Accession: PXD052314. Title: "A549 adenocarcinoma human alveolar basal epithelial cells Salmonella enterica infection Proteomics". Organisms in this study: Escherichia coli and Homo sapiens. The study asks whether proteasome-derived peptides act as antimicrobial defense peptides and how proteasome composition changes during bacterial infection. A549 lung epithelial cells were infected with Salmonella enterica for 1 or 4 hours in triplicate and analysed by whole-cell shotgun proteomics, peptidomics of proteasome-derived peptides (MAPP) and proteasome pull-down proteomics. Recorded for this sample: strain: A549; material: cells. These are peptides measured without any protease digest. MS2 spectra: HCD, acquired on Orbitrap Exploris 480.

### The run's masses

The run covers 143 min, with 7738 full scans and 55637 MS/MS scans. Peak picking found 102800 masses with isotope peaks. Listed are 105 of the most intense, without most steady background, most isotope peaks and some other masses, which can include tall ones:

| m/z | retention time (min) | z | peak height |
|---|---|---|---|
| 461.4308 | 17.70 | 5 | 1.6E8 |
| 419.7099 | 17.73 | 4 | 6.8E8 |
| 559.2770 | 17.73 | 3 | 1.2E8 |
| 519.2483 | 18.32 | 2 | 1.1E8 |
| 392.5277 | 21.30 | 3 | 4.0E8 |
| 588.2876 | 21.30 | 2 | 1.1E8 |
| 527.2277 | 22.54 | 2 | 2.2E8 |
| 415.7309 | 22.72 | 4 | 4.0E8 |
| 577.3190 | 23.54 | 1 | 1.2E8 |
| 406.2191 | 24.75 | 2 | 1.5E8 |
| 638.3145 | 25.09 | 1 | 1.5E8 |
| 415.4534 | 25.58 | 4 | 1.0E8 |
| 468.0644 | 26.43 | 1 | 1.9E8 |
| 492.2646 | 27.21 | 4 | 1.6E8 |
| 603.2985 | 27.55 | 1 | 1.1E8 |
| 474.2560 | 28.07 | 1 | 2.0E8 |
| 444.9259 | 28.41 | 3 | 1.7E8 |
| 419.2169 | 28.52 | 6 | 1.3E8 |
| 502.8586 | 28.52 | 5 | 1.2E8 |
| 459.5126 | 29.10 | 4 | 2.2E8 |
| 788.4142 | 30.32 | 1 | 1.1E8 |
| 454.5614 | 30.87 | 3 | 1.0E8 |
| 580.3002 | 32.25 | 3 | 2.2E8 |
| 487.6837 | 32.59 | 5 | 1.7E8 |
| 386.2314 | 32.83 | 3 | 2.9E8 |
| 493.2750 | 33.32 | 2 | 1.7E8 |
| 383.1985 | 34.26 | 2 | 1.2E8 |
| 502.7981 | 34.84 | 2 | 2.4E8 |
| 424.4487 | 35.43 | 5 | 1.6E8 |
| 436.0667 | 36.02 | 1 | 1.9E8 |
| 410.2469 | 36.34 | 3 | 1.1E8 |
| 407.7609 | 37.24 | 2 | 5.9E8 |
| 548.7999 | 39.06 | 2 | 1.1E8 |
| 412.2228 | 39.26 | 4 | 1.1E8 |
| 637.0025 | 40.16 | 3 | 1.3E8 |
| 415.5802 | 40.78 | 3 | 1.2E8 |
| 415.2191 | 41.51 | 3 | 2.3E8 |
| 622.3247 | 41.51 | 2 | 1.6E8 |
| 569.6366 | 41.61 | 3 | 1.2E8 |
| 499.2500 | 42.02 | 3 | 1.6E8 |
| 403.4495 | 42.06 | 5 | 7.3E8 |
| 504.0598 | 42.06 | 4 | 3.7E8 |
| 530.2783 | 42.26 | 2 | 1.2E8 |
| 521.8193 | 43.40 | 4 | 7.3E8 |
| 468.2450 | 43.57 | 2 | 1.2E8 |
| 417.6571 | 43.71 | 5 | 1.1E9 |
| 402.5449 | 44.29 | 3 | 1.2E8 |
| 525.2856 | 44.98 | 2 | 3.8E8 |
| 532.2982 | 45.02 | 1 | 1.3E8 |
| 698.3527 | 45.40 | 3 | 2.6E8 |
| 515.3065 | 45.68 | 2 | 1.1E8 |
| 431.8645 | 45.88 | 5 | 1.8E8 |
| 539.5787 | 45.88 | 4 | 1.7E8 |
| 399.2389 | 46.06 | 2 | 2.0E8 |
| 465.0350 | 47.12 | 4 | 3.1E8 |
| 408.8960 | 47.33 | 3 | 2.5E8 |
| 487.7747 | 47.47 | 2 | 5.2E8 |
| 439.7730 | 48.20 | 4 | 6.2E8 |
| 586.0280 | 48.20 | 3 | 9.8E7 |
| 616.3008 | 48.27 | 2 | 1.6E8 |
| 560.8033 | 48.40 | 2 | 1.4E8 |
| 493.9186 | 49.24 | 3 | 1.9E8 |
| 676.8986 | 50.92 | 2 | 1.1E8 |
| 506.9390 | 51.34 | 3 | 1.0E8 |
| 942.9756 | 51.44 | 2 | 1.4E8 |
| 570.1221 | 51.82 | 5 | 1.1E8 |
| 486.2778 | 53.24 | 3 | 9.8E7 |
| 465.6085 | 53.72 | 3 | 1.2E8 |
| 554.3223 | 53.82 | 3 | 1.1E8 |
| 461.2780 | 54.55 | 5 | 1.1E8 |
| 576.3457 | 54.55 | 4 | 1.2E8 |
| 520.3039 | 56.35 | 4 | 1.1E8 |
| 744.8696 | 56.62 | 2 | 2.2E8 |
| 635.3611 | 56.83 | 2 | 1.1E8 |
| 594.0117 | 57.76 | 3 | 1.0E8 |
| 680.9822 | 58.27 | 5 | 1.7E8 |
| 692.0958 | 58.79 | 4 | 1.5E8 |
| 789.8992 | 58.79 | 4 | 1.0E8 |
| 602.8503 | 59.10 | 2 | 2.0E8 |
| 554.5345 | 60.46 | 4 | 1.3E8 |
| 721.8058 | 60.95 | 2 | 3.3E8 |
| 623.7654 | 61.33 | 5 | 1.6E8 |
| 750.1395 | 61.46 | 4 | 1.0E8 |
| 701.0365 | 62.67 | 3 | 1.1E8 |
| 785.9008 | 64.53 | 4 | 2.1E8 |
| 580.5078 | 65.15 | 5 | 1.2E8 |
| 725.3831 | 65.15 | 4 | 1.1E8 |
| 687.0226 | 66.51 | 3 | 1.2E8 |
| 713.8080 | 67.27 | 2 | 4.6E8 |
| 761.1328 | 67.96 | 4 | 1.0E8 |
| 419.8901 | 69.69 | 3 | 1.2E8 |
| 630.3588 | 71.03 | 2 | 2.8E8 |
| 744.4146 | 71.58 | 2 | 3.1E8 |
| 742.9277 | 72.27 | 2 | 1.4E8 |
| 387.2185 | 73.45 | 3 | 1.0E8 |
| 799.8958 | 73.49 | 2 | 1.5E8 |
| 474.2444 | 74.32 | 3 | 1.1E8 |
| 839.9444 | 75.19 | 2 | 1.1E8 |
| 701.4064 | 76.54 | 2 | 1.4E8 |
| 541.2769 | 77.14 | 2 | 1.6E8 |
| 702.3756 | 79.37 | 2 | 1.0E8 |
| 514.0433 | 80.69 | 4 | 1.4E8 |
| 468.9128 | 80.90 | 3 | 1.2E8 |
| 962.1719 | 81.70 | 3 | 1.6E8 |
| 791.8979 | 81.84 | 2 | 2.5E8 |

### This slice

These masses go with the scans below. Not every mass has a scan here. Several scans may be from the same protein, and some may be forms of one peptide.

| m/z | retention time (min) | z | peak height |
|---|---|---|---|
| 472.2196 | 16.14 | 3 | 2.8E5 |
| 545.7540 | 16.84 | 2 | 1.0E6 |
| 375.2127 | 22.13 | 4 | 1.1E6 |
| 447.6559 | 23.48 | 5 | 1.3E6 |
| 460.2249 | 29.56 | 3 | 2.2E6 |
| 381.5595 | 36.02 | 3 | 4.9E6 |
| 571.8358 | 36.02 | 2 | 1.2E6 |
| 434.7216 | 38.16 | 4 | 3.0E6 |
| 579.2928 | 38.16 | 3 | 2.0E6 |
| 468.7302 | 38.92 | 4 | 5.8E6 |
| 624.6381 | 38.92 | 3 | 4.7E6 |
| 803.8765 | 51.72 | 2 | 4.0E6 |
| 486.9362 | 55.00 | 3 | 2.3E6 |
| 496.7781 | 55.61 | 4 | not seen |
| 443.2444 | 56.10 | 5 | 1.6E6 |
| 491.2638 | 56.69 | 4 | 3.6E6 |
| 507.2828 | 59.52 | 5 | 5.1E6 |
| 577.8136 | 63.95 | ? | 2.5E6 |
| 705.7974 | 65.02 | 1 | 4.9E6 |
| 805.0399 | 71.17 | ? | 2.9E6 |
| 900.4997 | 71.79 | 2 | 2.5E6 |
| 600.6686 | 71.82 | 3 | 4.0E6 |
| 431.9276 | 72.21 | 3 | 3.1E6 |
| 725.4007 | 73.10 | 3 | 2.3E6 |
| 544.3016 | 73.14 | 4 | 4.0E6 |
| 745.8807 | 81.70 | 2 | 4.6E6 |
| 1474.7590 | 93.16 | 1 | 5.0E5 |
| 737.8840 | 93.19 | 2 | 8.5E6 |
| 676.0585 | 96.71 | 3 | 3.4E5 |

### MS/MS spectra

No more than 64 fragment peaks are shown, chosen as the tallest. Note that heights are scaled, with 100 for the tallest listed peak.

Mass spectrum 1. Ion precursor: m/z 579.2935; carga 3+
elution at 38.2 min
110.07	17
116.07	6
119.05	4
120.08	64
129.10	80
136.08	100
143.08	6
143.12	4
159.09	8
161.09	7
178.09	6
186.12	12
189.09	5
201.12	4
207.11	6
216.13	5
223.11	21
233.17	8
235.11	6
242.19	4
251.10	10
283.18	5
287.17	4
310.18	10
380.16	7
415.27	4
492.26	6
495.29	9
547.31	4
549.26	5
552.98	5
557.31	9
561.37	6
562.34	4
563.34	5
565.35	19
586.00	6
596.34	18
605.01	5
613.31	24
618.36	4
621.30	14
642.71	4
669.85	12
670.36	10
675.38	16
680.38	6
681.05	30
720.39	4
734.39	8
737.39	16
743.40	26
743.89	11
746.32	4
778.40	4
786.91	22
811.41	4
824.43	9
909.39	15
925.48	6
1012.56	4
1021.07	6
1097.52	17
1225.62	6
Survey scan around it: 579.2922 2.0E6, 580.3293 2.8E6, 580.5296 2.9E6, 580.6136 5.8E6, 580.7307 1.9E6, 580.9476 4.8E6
Ranked matches:
#1 YSFIKGDTSGDYRKV	very strong, 99%
Source protein: Annexin A4 (ANXA4, P09525)
Marked peaks:
imm. F: 120.08
imm. Y: 136.08
internal-TS-CO: 161.09
internal-KG: 186.12
internal-TS: 189.09
internal-SF-CO: 207.11
a2: 223.11
internal-SF: 235.11
internal-IK: 242.19
b2: 251.10
y4(2+): 283.18
b3-H2O: 380.16
y10(2+): 549.26
y4: 565.35
y11(2+): 613.31
y12(2+): 669.85
y5: 680.38
y13-H2O(2+): 734.39
y6: 737.39
y13(2+): 743.40
y14-NH3(2+): 778.40
y14(2+): 786.91
b7: 811.41
y7: 824.43
y8: 925.48
y10: 1097.52
y11: 1225.62

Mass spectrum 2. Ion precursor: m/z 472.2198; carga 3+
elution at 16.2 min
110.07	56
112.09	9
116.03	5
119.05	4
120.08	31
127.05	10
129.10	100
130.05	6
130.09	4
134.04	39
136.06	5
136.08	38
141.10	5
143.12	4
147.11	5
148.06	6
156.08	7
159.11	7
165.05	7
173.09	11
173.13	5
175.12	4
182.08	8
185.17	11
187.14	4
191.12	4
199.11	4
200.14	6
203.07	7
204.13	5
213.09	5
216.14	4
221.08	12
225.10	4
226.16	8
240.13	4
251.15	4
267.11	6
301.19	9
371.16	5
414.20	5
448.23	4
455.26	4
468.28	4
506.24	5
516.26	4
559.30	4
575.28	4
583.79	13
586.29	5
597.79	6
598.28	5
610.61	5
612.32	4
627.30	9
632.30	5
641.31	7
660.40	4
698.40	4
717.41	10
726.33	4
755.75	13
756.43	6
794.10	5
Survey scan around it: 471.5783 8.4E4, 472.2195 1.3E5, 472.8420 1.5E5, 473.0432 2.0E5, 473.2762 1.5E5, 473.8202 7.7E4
Ranked matches:
#1 KSSQEEVRSYSD	strong, 90%
Source protein: Heterogeneous nuclear ribonucleoprotein F (HNRNPF, P52597)
Marked peaks:
imm. R-NH3: 112.09
y1-H2O: 116.03
y1: 134.04
imm. Y: 136.08
b2-NH3: 199.11
y2-H2O: 203.07
b2: 216.14
y2: 221.08
b4-NH3: 414.20
b9(2+): 516.26
b10(2+): 597.79
b11-H2O(2+): 632.30
b11(2+): 641.31

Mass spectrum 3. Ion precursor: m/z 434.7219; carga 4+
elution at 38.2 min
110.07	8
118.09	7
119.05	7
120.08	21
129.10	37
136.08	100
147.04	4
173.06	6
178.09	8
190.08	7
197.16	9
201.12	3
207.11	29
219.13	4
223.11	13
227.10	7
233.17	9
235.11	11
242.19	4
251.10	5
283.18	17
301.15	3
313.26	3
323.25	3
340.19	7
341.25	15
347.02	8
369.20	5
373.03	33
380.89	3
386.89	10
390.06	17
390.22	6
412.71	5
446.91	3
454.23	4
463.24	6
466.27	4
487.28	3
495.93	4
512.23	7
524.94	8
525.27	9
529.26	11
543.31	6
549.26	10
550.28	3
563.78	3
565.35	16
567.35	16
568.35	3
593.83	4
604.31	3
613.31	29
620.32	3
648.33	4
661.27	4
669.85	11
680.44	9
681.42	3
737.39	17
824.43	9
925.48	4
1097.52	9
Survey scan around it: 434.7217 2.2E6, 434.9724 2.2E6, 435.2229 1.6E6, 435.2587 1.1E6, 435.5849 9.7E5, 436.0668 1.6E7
Same neutral mass as scan 1, at another charge and at about the same time. Recurring here: scan 1's y4(2+), y6, y7, y8, y10, y10(2+), y11(2+) and y12(2+).
Ranked matches:
#1 YSFIKGDTSGDYRKV	very strong, 99%
Source protein: Annexin A4 (ANXA4, P09525)
Marked peaks:
y1: 118.09
imm. F: 120.08
imm. Y: 136.08
internal-GD: 173.06
internal-SF-CO: 207.11
a2: 223.11
internal-SF: 235.11
internal-IK: 242.19
b2: 251.10
y4(2+): 283.18
internal-KGD: 301.15
y6(2+): 369.20
y7(2+): 412.71
y12(3+): 446.91
y8(2+): 463.24
y13(3+): 495.93
y14(3+): 524.94
y14(3+) iso1: 525.27
y10(2+): 549.26
y4: 565.35
y11(2+): 613.31
y12(2+): 669.85
y6: 737.39
y7: 824.43
y8: 925.48
y10: 1097.52

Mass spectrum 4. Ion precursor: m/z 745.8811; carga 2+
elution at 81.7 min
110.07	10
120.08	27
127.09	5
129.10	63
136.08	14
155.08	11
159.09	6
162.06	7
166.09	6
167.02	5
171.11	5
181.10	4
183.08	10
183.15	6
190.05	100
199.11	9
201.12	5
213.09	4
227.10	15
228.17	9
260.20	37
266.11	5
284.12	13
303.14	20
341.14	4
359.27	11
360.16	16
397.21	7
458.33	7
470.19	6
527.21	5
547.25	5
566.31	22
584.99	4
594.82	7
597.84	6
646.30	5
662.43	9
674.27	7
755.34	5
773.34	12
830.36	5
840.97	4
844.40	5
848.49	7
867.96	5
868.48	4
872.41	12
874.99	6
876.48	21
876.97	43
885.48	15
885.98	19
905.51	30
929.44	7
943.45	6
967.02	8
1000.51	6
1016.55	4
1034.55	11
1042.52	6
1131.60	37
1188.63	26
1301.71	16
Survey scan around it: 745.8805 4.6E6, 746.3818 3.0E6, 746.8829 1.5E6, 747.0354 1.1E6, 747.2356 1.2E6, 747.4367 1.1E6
Ranked matches:
#1 (+42.01)-M(+15.99)LGPEGGEGFVVKL	very strong, 99%
Source protein: Heterogeneous nuclear ribonucleoprotein F (HNRNPF, P52597)
Marked peaks:
imm. F: 120.08
internal-GP-CO: 127.09
internal-GP: 155.08
a1: 162.06
internal-LG: 171.11
b1: 190.05
internal-PE-CO: 199.11
internal-PE: 227.10
internal-VK: 228.17
y2: 260.20
internal-GPE-H2O: 266.11
internal-GPE: 284.12
b2: 303.14
y3: 359.27
b3: 360.16
internal-LGPE: 397.21
y4: 458.33
internal-PEGGE: 470.19
internal-PEGGEG: 527.21
y11(2+): 566.31
y12(2+): 594.82
y6: 662.43
y8: 848.49
y9: 905.51
y10-H2O: 1016.55
y10: 1034.55
y11: 1131.60
y12: 1188.63
y13: 1301.71

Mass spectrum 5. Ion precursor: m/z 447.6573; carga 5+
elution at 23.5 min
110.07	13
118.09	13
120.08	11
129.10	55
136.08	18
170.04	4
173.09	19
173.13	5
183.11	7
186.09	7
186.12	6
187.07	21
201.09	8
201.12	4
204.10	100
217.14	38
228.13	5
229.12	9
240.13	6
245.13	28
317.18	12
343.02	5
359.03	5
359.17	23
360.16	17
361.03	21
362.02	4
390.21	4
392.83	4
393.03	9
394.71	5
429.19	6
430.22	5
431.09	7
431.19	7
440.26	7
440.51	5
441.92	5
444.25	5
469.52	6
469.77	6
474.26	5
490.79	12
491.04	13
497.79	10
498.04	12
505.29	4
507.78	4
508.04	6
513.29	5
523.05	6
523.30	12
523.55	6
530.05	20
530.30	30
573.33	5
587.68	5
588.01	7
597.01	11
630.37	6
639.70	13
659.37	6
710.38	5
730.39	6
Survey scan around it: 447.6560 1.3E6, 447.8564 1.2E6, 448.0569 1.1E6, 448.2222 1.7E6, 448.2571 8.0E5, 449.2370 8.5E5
Ranked matches:
#1 KETTITRKLVDGKMVVESTV	very weak, 30%
Marked peaks:
y1: 118.09
y2-H2O: 201.12
b2-H2O: 240.13
parent-NH3(5+): 444.25
b5: 573.33

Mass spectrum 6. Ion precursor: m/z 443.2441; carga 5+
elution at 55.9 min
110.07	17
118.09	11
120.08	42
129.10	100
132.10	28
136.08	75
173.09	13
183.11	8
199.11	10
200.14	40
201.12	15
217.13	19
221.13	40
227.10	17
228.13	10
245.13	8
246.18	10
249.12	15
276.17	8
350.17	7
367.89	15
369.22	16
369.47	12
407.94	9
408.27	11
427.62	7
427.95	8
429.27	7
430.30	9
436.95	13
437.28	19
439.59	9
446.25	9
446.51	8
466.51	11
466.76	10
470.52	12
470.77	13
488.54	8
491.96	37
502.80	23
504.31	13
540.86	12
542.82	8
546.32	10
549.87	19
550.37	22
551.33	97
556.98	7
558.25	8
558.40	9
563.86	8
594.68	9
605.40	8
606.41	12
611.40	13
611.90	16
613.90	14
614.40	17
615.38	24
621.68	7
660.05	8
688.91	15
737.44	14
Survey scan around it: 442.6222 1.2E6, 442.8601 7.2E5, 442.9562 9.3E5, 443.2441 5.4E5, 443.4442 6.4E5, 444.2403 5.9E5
Ranked matches:
#1 TFTPEYPFKPPKVTFRTR	very strong, 99%
Source protein: Ubiquitin-conjugating enzyme E2 E1 (UBE2E1, P51965)
Marked peaks:
imm. F: 120.08
imm. Y: 136.08
a2: 221.13
b2: 249.12
y2: 276.17
b3: 350.17
y9(3+): 367.89
y12(3+): 491.96
y8(2+): 502.80
y9-NH3(2+): 542.82
y13(3+): 546.32
y9(2+): 551.33
y10(2+): 615.38
y15(3+): 621.68
y11(2+): 688.91
y12(2+): 737.44

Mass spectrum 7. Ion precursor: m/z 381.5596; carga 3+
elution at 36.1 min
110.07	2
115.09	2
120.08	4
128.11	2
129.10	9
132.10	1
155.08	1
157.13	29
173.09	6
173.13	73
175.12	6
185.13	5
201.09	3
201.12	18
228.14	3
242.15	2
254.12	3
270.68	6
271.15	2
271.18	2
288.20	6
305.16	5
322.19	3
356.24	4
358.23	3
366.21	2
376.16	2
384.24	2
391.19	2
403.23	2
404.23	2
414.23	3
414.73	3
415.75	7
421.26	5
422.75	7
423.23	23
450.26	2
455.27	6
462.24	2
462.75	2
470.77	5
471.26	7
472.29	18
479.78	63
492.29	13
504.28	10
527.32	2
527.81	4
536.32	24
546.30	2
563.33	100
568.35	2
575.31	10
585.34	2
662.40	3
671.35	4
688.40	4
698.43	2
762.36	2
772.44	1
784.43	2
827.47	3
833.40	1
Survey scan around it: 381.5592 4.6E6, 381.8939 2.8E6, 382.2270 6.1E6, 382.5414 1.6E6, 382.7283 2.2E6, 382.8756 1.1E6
Ranked matches:
#1 ALNRIATDRL	very strong, 99%
Source protein: Tubulin gamma-2 chain (TUBG2, Q9NRH3) (or a close relative)
Marked peaks:
y1: 132.10
a2: 157.13
b2: 185.13
b4(2+): 228.14
a3: 271.18
y2: 288.20
internal-LNR: 384.24
y3: 403.23
y7(2+): 422.75
b4: 455.27
y8-H2O(2+): 470.77
y8-NH3(2+): 471.26
y8(2+): 479.78
y4: 504.28
y9-H2O(2+): 527.32
y9-NH3(2+): 527.81
y9(2+): 536.32
b5: 568.35
y5: 575.31
y6: 688.40
y7-NH3: 827.47

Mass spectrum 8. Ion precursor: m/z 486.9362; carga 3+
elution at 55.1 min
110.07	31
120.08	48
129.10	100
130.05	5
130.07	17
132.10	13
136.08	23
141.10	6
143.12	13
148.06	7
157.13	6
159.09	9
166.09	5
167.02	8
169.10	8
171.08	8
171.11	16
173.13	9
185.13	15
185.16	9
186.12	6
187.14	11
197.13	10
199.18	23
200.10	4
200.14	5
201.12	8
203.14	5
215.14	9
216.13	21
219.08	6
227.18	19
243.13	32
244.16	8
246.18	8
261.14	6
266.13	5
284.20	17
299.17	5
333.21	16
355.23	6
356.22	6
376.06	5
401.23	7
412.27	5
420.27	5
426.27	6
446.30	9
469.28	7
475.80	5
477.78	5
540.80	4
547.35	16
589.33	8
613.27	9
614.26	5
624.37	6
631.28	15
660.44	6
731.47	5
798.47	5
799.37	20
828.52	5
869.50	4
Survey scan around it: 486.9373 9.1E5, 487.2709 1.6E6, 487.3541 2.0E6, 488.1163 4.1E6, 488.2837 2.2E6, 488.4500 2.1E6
Ranked matches:
#1 KDNWSPALTISKV	very strong, 99%
Source protein: Ubiquitin-conjugating enzyme E2 E1 (UBE2E1, P51965) (or a close relative)
Marked peaks:
imm. W: 159.09
b3-NH3(2+): 171.08
y4-NH3(2+): 215.14
a2: 216.13
y2: 246.18
y3: 333.21
y4: 446.30
y5: 547.35
b5-H2O: 613.27
b5-NH3: 614.26
b5: 631.28
y6: 660.44
y7: 731.47
b7: 799.37
y8: 828.52

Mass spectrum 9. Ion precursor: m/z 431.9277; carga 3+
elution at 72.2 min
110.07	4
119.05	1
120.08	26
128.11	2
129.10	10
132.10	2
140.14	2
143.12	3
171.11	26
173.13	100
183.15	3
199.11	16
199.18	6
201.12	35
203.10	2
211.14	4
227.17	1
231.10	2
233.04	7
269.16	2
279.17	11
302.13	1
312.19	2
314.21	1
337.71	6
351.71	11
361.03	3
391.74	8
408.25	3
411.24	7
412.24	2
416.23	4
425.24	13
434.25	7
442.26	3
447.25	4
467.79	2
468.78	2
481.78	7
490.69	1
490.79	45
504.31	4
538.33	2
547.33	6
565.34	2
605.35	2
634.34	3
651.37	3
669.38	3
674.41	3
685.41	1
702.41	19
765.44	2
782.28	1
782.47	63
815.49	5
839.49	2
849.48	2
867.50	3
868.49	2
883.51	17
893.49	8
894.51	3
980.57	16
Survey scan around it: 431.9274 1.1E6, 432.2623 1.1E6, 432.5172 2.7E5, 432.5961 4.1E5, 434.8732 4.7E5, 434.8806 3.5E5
Ranked matches:
#1 SLIPTPRLHFL	very strong, 99%
Source protein: Tubulin gamma-2 chain (TUBG2, Q9NRH3) (or a close relative)
Marked peaks:
imm. H: 110.07
imm. F: 120.08
y1: 132.10
internal-PT-CO: 171.11
a2: 173.13
internal-IP-CO: 183.15
internal-PT: 199.11
internal-LI-CO: 199.18
b2: 201.12
internal-IP: 211.14
internal-LI: 227.17
y2: 279.17
internal-IPT: 312.19
b3: 314.21
y6(2+): 391.74
y3: 416.23
y7(2+): 442.26
y8-H2O(2+): 481.78
y8(2+): 490.79
internal-PRLH: 504.31
y9-H2O(2+): 538.33
y9(2+): 547.33
internal-PTPRL: 565.34
internal-PRLHF: 651.37
y5: 685.41
internal-PTPRLH: 702.41
y6-NH3: 765.44
y6: 782.47
y7: 883.51
y8: 980.57

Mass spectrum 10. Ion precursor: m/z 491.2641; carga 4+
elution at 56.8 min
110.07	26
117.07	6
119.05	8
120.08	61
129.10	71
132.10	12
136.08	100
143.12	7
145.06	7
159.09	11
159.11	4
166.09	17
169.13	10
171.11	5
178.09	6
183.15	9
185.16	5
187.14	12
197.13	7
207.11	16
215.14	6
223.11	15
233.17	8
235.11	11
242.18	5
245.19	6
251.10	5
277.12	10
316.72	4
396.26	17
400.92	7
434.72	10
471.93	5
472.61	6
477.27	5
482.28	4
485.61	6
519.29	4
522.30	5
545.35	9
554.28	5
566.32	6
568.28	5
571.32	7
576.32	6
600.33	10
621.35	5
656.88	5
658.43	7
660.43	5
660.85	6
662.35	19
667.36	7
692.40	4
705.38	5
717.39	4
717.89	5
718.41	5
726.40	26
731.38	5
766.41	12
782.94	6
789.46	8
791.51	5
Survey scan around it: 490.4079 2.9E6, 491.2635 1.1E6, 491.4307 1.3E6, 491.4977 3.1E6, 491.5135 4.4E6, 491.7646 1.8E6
Against scan 1, this peptide measures about 226.17 Da heavier. Recurring here: that scan's b2. Shifted by that mass, divided by the ion's charge: scan 1's y4 to 791.51 (y6 here), y4(2+) to 396.26 (y6(2+) here), y10(2+) to 662.35 (y12(2+) here), y11(2+) to 726.40 (y13(2+) here), y12(2+) to 782.94 (y14(2+) here).
Ranked matches:
#1 YSFIKGDTSGDYRKVLL	very strong, 99%
Source protein: Annexin A4 (ANXA4, P09525)
Marked peaks:
internal-SG-CO: 117.07
imm. F: 120.08
y1: 132.10
imm. Y: 136.08
internal-SG: 145.06
internal-SF-CO: 207.11
a2: 223.11
internal-SF: 235.11
internal-IK: 242.18
y2: 245.19
b2: 251.10
y6(2+): 396.26
y8(2+): 482.28
y14(3+): 522.30
y15(3+): 571.32
y10(2+): 576.32
y16(3+): 600.33
b5-H2O: 621.35
y12(2+): 662.35
y13-H2O(2+): 717.39
y13-NH3(2+): 717.89
y13(2+): 726.40
y14(2+): 782.94
y6: 791.51

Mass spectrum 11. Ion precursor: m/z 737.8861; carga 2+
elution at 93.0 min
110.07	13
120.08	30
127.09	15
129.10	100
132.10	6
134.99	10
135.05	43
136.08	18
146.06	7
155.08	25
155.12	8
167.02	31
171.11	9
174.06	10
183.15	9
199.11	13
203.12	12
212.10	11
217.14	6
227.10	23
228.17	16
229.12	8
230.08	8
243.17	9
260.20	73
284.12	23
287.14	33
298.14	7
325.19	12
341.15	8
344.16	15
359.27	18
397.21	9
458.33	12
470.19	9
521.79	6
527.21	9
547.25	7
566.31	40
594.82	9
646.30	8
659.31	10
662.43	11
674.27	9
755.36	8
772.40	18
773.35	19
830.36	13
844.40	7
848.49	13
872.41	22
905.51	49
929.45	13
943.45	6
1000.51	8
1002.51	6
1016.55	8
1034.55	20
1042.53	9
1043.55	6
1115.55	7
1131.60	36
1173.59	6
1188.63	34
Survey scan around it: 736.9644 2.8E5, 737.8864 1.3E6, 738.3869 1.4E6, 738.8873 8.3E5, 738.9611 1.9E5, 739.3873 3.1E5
Relative to scan 4, the neutral mass is about 15.99 Da lighter. Recurring here: scan 4's y6, y8, y9, y10, y11, y11(2+), y12 and y12(2+). Shifted by that mass: scan 4's b1 to 174.06, b2 to 287.14, b3 to 344.16.
Ranked matches:
#1 (+42.01)-MLGPEGGEGFVVKL	very strong, 99%
Source protein: Heterogeneous nuclear ribonucleoprotein F (HNRNPF, P52597)
Marked peaks:
imm. F: 120.08
internal-GP-CO: 127.09
y1: 132.10
a1: 146.06
internal-GP: 155.08
internal-LG: 171.11
b1: 174.06
internal-PE-CO: 199.11
internal-PE: 227.10
internal-VK: 228.17
y2-NH3: 243.17
y2: 260.20
internal-GPE: 284.12
b2: 287.14
internal-GPEG: 341.15
b3: 344.16
y3: 359.27
internal-LGPE: 397.21
y4: 458.33
internal-PEGGE: 470.19
internal-PEGGEG: 527.21
y11(2+): 566.31
y12(2+): 594.82
y6: 662.43
y8: 848.49
y9: 905.51
y10-H2O: 1016.55
y10: 1034.55
y11: 1131.60
y12: 1188.63

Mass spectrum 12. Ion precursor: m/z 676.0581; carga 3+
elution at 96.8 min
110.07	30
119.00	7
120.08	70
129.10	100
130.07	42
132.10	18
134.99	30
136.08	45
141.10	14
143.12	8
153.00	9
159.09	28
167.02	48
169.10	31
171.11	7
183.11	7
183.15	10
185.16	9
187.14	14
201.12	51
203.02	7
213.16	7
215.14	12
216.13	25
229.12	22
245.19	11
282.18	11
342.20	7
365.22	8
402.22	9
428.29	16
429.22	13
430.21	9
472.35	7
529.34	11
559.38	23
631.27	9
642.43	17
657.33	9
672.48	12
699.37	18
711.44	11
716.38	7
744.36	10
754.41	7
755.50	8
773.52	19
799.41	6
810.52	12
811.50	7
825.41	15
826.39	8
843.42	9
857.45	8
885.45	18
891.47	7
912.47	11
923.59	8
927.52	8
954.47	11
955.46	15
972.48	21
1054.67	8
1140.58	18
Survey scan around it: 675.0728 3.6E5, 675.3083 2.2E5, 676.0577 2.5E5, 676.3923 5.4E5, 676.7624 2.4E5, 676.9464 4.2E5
Ranked matches:
#1 DILKDNWSPALTISKVLL	very strong, 99%
Source protein: Ubiquitin-conjugating enzyme E2 E1 (UBE2E1, P51965) (or a close relative)
Marked peaks:
y1: 132.10
imm. W: 159.09
a2: 201.12
b2: 229.12
y2: 245.19
internal-PAL: 282.18
b3: 342.20
internal-ISKV: 428.29
y4: 472.35
y5: 559.38
b6: 699.37
y7-H2O: 755.50
y7: 773.52
a7: 857.45
b7: 885.45
b8-H2O: 954.47
b8-NH3: 955.46
b8: 972.48
b10: 1140.58

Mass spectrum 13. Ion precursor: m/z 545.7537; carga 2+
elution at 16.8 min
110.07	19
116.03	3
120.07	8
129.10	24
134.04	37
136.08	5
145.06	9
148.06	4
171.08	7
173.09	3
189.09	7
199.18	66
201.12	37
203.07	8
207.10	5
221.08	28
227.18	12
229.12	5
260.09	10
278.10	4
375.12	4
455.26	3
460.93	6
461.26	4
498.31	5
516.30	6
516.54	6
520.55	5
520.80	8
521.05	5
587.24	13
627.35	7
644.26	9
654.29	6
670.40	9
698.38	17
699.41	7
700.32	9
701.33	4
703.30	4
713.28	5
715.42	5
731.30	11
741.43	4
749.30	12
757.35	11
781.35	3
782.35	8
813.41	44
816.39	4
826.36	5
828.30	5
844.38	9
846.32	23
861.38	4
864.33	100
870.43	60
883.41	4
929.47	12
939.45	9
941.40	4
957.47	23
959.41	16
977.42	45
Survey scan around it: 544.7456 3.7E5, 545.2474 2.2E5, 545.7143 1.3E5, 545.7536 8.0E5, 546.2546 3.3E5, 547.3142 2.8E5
Ranked matches:
#1 IIDREADGSD	very strong, 99%
Source protein: Tubulin gamma-2 chain (TUBG2, Q9NRH3) (or a close relative)
Marked peaks:
y1-H2O: 116.03
y1: 134.04
internal-GS: 145.06
a2: 199.18
internal-ID-CO: 201.12
y2-H2O: 203.07
y2: 221.08
b2: 227.18
internal-ID: 229.12
y3-H2O: 260.09
y3: 278.10
y4-H2O: 375.12
b4: 498.31
b5: 627.35
b6: 698.38
y7-H2O: 731.30
y7: 749.30
b7: 813.41
y8-H2O: 846.32
y8: 864.33
b8: 870.43
a9: 929.47
b9-H2O: 939.45
b9: 957.47
y9-H2O: 959.41
y9: 977.42

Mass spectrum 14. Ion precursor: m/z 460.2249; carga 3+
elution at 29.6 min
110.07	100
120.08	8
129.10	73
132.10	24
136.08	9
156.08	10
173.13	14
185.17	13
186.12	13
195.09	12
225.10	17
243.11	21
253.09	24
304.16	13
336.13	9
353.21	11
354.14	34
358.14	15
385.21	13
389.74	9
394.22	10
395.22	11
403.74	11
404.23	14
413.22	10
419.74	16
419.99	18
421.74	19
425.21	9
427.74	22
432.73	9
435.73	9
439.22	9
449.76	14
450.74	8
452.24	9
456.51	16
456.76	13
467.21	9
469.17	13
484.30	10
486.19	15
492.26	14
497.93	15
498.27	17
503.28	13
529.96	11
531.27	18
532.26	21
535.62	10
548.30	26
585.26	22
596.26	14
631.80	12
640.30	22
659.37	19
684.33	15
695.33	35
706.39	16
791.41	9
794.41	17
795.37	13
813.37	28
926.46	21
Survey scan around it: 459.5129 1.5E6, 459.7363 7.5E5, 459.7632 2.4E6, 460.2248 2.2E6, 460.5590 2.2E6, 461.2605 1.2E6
Ranked matches:
#1 VTDHIEVVQDHS	very strong, 99%
Source protein: KIF-binding protein (KIFBP, Q96EK5)
Marked peaks:
imm. H: 110.07
a2: 173.13
y2-H2O: 225.10
y2: 243.11
internal-TDH-H2O: 336.13
internal-TDH: 354.14
y3: 358.14
y4-NH3: 469.17
y4: 486.19
y9(2+): 532.26
y5: 585.26
y11(2+): 640.30
y6: 684.33
b6: 695.33
b7: 794.41
y7-H2O: 795.37
y7: 813.37
y8: 926.46

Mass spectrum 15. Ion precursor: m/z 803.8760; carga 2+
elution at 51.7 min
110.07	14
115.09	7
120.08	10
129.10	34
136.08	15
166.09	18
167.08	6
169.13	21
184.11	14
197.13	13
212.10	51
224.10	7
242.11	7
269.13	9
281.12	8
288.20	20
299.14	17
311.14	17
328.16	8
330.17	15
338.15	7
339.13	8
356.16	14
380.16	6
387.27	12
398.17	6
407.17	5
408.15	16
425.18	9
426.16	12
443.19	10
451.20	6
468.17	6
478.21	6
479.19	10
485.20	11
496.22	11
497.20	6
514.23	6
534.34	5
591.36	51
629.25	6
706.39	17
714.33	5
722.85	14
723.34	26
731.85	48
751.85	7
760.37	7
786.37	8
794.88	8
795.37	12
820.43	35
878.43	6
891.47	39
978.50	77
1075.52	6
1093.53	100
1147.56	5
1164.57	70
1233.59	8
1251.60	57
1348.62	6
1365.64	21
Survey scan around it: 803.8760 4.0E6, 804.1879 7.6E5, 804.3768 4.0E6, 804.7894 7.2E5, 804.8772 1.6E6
Ranked matches:
#1 SGPNSADSANDGFVRL	very strong, 99%
Source protein: Heterogeneous nuclear ribonucleoprotein F (HNRNPF, P52597)
Marked peaks:
imm. F: 120.08
internal-PN-CO: 184.11
internal-PN: 212.10
b3-H2O: 224.10
b3: 242.11
internal-GPN: 269.13
internal-PNS-H2O: 281.12
y2: 288.20
internal-PNS: 299.14
a4: 328.16
b4-H2O: 338.15
b4-NH3: 339.13
b4: 356.16
y3: 387.27
b5-H2O: 425.18
b5-NH3: 426.16
b5: 443.19
internal-PNSAD: 485.20
b6-H2O: 496.22
b6-NH3: 497.20
b6: 514.23
y4: 534.34
y5: 591.36
b7: 629.25
y6: 706.39
y14-H2O(2+): 722.85
y14-NH3(2+): 723.34
y14(2+): 731.85
y15-NH3(2+): 751.85
y15(2+): 760.37
parent-H2O(2+): 794.88
parent-NH3(2+): 795.37
y7: 820.43
y8: 891.47
y9: 978.50
y10-H2O: 1075.52
y10: 1093.53
y11: 1164.57
y12-H2O: 1233.59
y12: 1251.60
y13-NH3: 1348.62
y13: 1365.64

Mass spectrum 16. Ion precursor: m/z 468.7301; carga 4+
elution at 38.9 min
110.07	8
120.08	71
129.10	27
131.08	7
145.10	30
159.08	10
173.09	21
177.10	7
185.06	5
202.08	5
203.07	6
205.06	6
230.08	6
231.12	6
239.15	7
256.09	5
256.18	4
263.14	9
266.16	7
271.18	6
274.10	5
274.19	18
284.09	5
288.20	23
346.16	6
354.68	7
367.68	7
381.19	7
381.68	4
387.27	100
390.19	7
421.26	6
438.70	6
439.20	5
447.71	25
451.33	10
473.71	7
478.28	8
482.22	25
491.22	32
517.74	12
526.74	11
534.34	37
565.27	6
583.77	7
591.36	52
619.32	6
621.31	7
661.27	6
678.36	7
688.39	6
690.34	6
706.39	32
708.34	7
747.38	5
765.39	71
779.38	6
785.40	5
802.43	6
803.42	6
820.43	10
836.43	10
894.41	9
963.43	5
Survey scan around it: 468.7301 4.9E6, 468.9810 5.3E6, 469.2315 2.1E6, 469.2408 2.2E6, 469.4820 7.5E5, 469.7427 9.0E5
Against scan 15, the neutral mass is about 265.15 Da heavier. Shared peaks include scan 15's y2, y3, y4, y5, y6 and y7. Shifted by that mass: scan 15's b4 to 621.31 (b6 here), b5 to 708.34 (b7 here), b6 to 779.38 (b8 here), b7 to 894.41 (b9 here).
Ranked matches:
#1 KHSGPNSADSANDGFVRL	very strong, 99%
Source protein: Heterogeneous nuclear ribonucleoprotein F (HNRNPF, P52597)
Marked peaks:
imm. H: 110.07
imm. F: 120.08
internal-SA-CO: 131.08
internal-SA: 159.08
b3(2+): 177.10
internal-DS-H2O: 185.06
internal-NS: 202.08
internal-DS: 203.07
internal-ND: 230.08
internal-SAD-H2O: 256.09
internal-VR: 256.18
b2: 266.16
y2-NH3: 271.18
internal-SAD: 274.10
y2: 288.20
b7-NH3(2+): 346.16
b7(2+): 354.68
b8-H2O(2+): 381.19
b8-NH3(2+): 381.68
y3: 387.27
b8(2+): 390.19
b9-H2O(2+): 438.70
b9-NH3(2+): 439.20
b9(2+): 447.71
b10-H2O(2+): 482.22
b10(2+): 491.22
b11-H2O(2+): 517.74
b11(2+): 526.74
y4: 534.34
b12(2+): 583.77
y5: 591.36
b6: 621.31
b14-NH3(2+): 661.27
b7-H2O: 690.34
y6: 706.39
b7: 708.34
b8: 779.38
y7-H2O: 802.43
y7: 820.43
b9: 894.41
b10-H2O: 963.43
Probable co-eluting peptide: TASLRFDGA/2 at m/z 469.24, with b2 173.09, y5 565.27, y6 678.36, y7 765.39, y8 836.43

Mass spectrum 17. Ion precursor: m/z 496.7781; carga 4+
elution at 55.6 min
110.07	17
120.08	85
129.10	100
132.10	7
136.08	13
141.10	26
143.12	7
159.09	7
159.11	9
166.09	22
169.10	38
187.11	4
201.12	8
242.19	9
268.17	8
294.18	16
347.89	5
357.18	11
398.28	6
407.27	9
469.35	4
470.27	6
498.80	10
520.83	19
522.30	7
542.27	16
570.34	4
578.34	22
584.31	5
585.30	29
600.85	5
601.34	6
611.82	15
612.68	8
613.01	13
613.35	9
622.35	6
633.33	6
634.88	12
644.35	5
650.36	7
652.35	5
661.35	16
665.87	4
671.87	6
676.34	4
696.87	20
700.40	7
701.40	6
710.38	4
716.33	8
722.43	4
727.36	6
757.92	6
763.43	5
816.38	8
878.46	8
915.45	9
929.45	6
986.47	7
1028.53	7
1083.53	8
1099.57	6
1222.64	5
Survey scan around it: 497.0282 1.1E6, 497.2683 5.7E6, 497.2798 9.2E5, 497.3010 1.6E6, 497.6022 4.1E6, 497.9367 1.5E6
Ranked matches:
#1 RAEIDMLDIRAHFKRL	strong, 90%
Source protein: Annexin A4 (ANXA4, P09525)
Marked peaks:
imm. H: 110.07
imm. F: 120.08
y1: 132.10
b3: 357.18
b4: 470.27
y8(2+): 520.83
y9(2+): 578.34
b5: 585.30
y10(2+): 634.88
y11(2+): 700.40
b6: 716.33
y12(2+): 757.92

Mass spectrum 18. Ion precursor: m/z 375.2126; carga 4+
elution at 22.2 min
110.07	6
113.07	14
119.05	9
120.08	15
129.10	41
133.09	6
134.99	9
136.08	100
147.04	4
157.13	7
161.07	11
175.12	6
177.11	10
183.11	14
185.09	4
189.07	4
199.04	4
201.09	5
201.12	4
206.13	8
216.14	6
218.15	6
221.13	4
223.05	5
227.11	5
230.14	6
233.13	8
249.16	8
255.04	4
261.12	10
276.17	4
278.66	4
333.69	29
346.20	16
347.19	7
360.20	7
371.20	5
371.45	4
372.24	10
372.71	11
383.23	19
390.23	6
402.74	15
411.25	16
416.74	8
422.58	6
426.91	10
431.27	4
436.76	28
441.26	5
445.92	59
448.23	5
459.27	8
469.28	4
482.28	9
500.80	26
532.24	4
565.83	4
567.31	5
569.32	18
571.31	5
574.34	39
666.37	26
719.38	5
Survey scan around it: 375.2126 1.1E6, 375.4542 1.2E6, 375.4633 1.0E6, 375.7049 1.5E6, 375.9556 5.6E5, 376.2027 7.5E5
Ranked matches:
#1 SRKSPYLPSAHRV	very strong, 99%
Source protein: Tubulin gamma-2 chain (TUBG2, Q9NRH3) (or a close relative)
Marked peaks:
imm. H: 110.07
imm. Y: 136.08
y3(2+): 206.13
b4-H2O(2+): 221.13
b2-NH3: 227.11
b4(2+): 230.14
b5(2+): 278.66
y6(2+): 333.69
y9(3+): 347.19
b6(2+): 360.20
b3: 372.24
y7(2+): 390.23
y3: 411.25
b7(2+): 416.74
a4: 431.27
b4-H2O: 441.26
b4: 459.27
y4: 482.28
y5: 569.32
y6: 666.37
b6: 719.38

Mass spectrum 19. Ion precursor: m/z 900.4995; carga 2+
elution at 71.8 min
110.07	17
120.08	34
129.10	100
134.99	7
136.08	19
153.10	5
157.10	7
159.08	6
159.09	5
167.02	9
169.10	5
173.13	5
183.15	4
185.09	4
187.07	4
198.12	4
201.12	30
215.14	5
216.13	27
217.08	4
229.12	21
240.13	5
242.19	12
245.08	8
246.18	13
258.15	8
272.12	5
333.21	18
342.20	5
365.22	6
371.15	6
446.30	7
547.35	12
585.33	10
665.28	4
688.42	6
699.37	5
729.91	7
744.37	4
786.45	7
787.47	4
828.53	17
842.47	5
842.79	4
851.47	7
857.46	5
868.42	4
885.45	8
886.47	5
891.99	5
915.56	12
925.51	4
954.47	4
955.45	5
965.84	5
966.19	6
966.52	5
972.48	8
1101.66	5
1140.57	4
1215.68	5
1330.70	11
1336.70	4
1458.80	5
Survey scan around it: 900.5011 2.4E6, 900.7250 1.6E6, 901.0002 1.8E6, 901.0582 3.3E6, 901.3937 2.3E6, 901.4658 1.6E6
Compared with scan 12, the neutral mass is about 226.17 Da lighter. Shared peaks include scan 12's b2, b3, b6, b7, b8 and b10. Moved by the same mass: scan 12's y4 to 246.18 (y2 here), y5 to 333.21 (y3 here), y7 to 547.35 (y5 here).
Ranked matches:
#1 DILKDNWSPALTISKV	very strong, 99%
Source protein: Ubiquitin-conjugating enzyme E2 E1 (UBE2E1, P51965) (or a close relative)
Marked peaks:
imm. W: 159.09
a2: 201.12
b2: 229.12
y2: 246.18
y3: 333.21
b3: 342.20
y4: 446.30
y5: 547.35
b5: 585.33
b6: 699.37
y13(2+): 729.91
y14(2+): 786.45
y8: 828.53
b7-NH3: 868.42
b7: 885.45
parent-NH3(2+): 891.99
y9: 915.56
b8-H2O: 954.47
b8-NH3: 955.45
b8: 972.48
b10: 1140.57
y11: 1215.68
y12: 1330.70
b12-H2O: 1336.70
y13: 1458.80

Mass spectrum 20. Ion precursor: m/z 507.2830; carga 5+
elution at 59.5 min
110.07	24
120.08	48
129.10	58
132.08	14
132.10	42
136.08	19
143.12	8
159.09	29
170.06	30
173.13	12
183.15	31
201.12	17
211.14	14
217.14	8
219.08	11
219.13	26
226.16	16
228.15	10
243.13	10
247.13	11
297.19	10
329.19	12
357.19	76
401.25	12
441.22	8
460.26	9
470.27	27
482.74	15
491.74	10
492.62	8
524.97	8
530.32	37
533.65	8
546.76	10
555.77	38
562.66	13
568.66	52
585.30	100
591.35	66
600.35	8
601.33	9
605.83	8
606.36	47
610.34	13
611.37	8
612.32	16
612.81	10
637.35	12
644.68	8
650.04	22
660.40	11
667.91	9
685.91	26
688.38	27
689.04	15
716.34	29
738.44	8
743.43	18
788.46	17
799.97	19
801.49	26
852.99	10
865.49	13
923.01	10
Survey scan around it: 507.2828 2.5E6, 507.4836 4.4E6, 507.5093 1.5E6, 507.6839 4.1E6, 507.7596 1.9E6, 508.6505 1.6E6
Compared with scan 17, this peptide measures about 548.30 Da heavier. The peaks in common include scan 17's b3, b4, b5, b6 and y1.
Ranked matches:
#1 RAEIDMLDIRAHFKRLYGKSL	very strong, 99%
Source protein: Annexin A4 (ANXA4, P09525)
Marked peaks:
imm. H: 110.07
imm. F: 120.08
y1: 132.10
imm. Y: 136.08
y2-H2O: 201.12
y2: 219.13
b2: 228.15
internal-EI: 243.13
a3: 329.19
b3: 357.19
b4: 470.27
y12(3+): 492.62
y13(3+): 530.32
y14(3+): 568.66
b5: 585.30
y15(3+): 606.36
y16(3+): 650.04
y17(3+): 688.38
b6: 716.34

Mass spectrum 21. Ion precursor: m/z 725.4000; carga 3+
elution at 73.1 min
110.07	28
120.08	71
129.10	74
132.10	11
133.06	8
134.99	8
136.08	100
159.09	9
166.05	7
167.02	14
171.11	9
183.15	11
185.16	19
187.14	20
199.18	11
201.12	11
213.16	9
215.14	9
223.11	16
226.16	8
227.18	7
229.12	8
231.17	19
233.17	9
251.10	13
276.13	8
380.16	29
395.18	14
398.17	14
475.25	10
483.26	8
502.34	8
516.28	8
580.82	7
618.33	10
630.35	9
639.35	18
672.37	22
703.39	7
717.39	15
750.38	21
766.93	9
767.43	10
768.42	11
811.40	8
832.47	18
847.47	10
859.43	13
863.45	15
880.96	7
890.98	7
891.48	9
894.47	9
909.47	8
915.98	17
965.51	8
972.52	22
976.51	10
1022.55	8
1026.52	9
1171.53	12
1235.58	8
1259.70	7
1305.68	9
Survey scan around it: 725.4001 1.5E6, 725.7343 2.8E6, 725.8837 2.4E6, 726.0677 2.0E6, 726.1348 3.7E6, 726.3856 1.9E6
Against scan 10, the neutral mass is about 212.15 Da heavier. The peaks in common include that scan's b2 and y1. Shifted by that mass, divided by the ion's charge: scan 10's y6(2+) to 502.34 (y8(2+) here), y12(2+) to 768.42 (y14(2+) here), y13(2+) to 832.47 (y15(2+) here).
Ranked matches:
#1 YSFIKGDTSGDYRKVLLVL	very strong, 99%
Source protein: Annexin A4 (ANXA4, P09525)
Marked peaks:
imm. F: 120.08
y1: 132.10
imm. Y: 136.08
internal-LL-CO: 199.18
y2-H2O: 213.16
a2: 223.11
internal-LL: 227.18
y2: 231.17
b2: 251.10
b3-H2O: 380.16
b3: 398.17
y8(2+): 502.34
b5: 639.35
y14(2+): 768.42
b7: 811.40
y15(2+): 832.47
b15(2+): 859.43
b16(2+): 915.98
b17(2+): 972.52
b11: 1171.53

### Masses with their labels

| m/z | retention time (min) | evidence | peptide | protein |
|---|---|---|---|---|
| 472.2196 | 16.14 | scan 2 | KSSQEEVRSYSD | HNRNPF |
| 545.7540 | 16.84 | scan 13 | IIDREADGSD | TUBG2 (or a close relative) |
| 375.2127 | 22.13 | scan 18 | SRKSPYLPSAHRV | TUBG2 (or a close relative) |
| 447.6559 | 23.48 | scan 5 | KETTITRKLVDGKMVVESTV (only a guess) | - |
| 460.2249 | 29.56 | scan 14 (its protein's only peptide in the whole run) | VTDHIEVVQDHS | KIFBP (rests on one peptide) |
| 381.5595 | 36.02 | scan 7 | ALNRIATDRL | TUBG2 (or a close relative) |
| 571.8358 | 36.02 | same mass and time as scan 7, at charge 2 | ALNRIATDRL | TUBG2 (or a close relative) |
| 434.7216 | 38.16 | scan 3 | YSFIKGDTSGDYRKV | ANXA4 |
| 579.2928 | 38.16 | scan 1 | YSFIKGDTSGDYRKV | ANXA4 |
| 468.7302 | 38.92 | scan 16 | KHSGPNSADSANDGFVRL | HNRNPF |
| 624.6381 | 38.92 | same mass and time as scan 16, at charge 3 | KHSGPNSADSANDGFVRL | HNRNPF |
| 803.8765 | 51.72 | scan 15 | SGPNSADSANDGFVRL | HNRNPF |
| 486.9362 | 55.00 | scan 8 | KDNWSPALTISKV | UBE2E1 (or a close relative) |
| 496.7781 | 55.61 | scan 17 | RAEIDMLDIRAHFKRL | ANXA4 |
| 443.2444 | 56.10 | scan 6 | TFTPEYPFKPPKVTFRTR | UBE2E1 |
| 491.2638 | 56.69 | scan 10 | YSFIKGDTSGDYRKVLL | ANXA4 |
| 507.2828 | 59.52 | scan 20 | RAEIDMLDIRAHFKRLYGKSL | ANXA4 |
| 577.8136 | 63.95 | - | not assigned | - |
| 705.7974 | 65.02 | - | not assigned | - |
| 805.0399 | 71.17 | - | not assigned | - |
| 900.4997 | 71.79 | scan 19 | DILKDNWSPALTISKV | UBE2E1 (or a close relative) |
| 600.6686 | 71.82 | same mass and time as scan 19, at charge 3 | DILKDNWSPALTISKV | UBE2E1 (or a close relative) |
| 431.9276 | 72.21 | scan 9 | SLIPTPRLHFL | TUBG2 (or a close relative) |
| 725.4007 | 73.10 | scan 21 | YSFIKGDTSGDYRKVLLVL | ANXA4 |
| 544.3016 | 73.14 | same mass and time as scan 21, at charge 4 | YSFIKGDTSGDYRKVLLVL | ANXA4 |
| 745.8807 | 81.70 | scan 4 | (+42.01)-M(+15.99)LGPEGGEGFVVKL | HNRNPF |
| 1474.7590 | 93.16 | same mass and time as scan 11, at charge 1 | (+42.01)-MLGPEGGEGFVVKL | HNRNPF |
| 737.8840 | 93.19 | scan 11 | (+42.01)-MLGPEGGEGFVVKL | HNRNPF |
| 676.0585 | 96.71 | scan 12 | DILKDNWSPALTISKVLL | UBE2E1 (or a close relative) |

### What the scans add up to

- Scans 1, 3, 10, 17, 20 and 21: 5 peptides of Annexin A4 (ANXA4, P09525). These scans cover residues 275-314 of its 319 residues.
- Scans 2, 4, 11, 15 and 16: 4 peptides of Heterogeneous nuclear ribonucleoprotein F (HNRNPF, P52597). These scans cover residues 2-15, 98-115 and 185-196 of its 415 residues.
- Scans 6, 8, 12 and 19: 4 peptides of Ubiquitin-conjugating enzyme E2 E1 (UBE2E1, P51965). These scans cover residues 101-118 and 133-150 of its 193 residues. 3 of the peptides could also come from a close relative.
- Scans 7, 9, 13 and 18: 4 peptides of Tubulin gamma-2 chain (TUBG2, Q9NRH3). These scans cover residues 121-130, 209-218, 259-269 and 361-373 of its 451 residues. Each could also come from a close relative.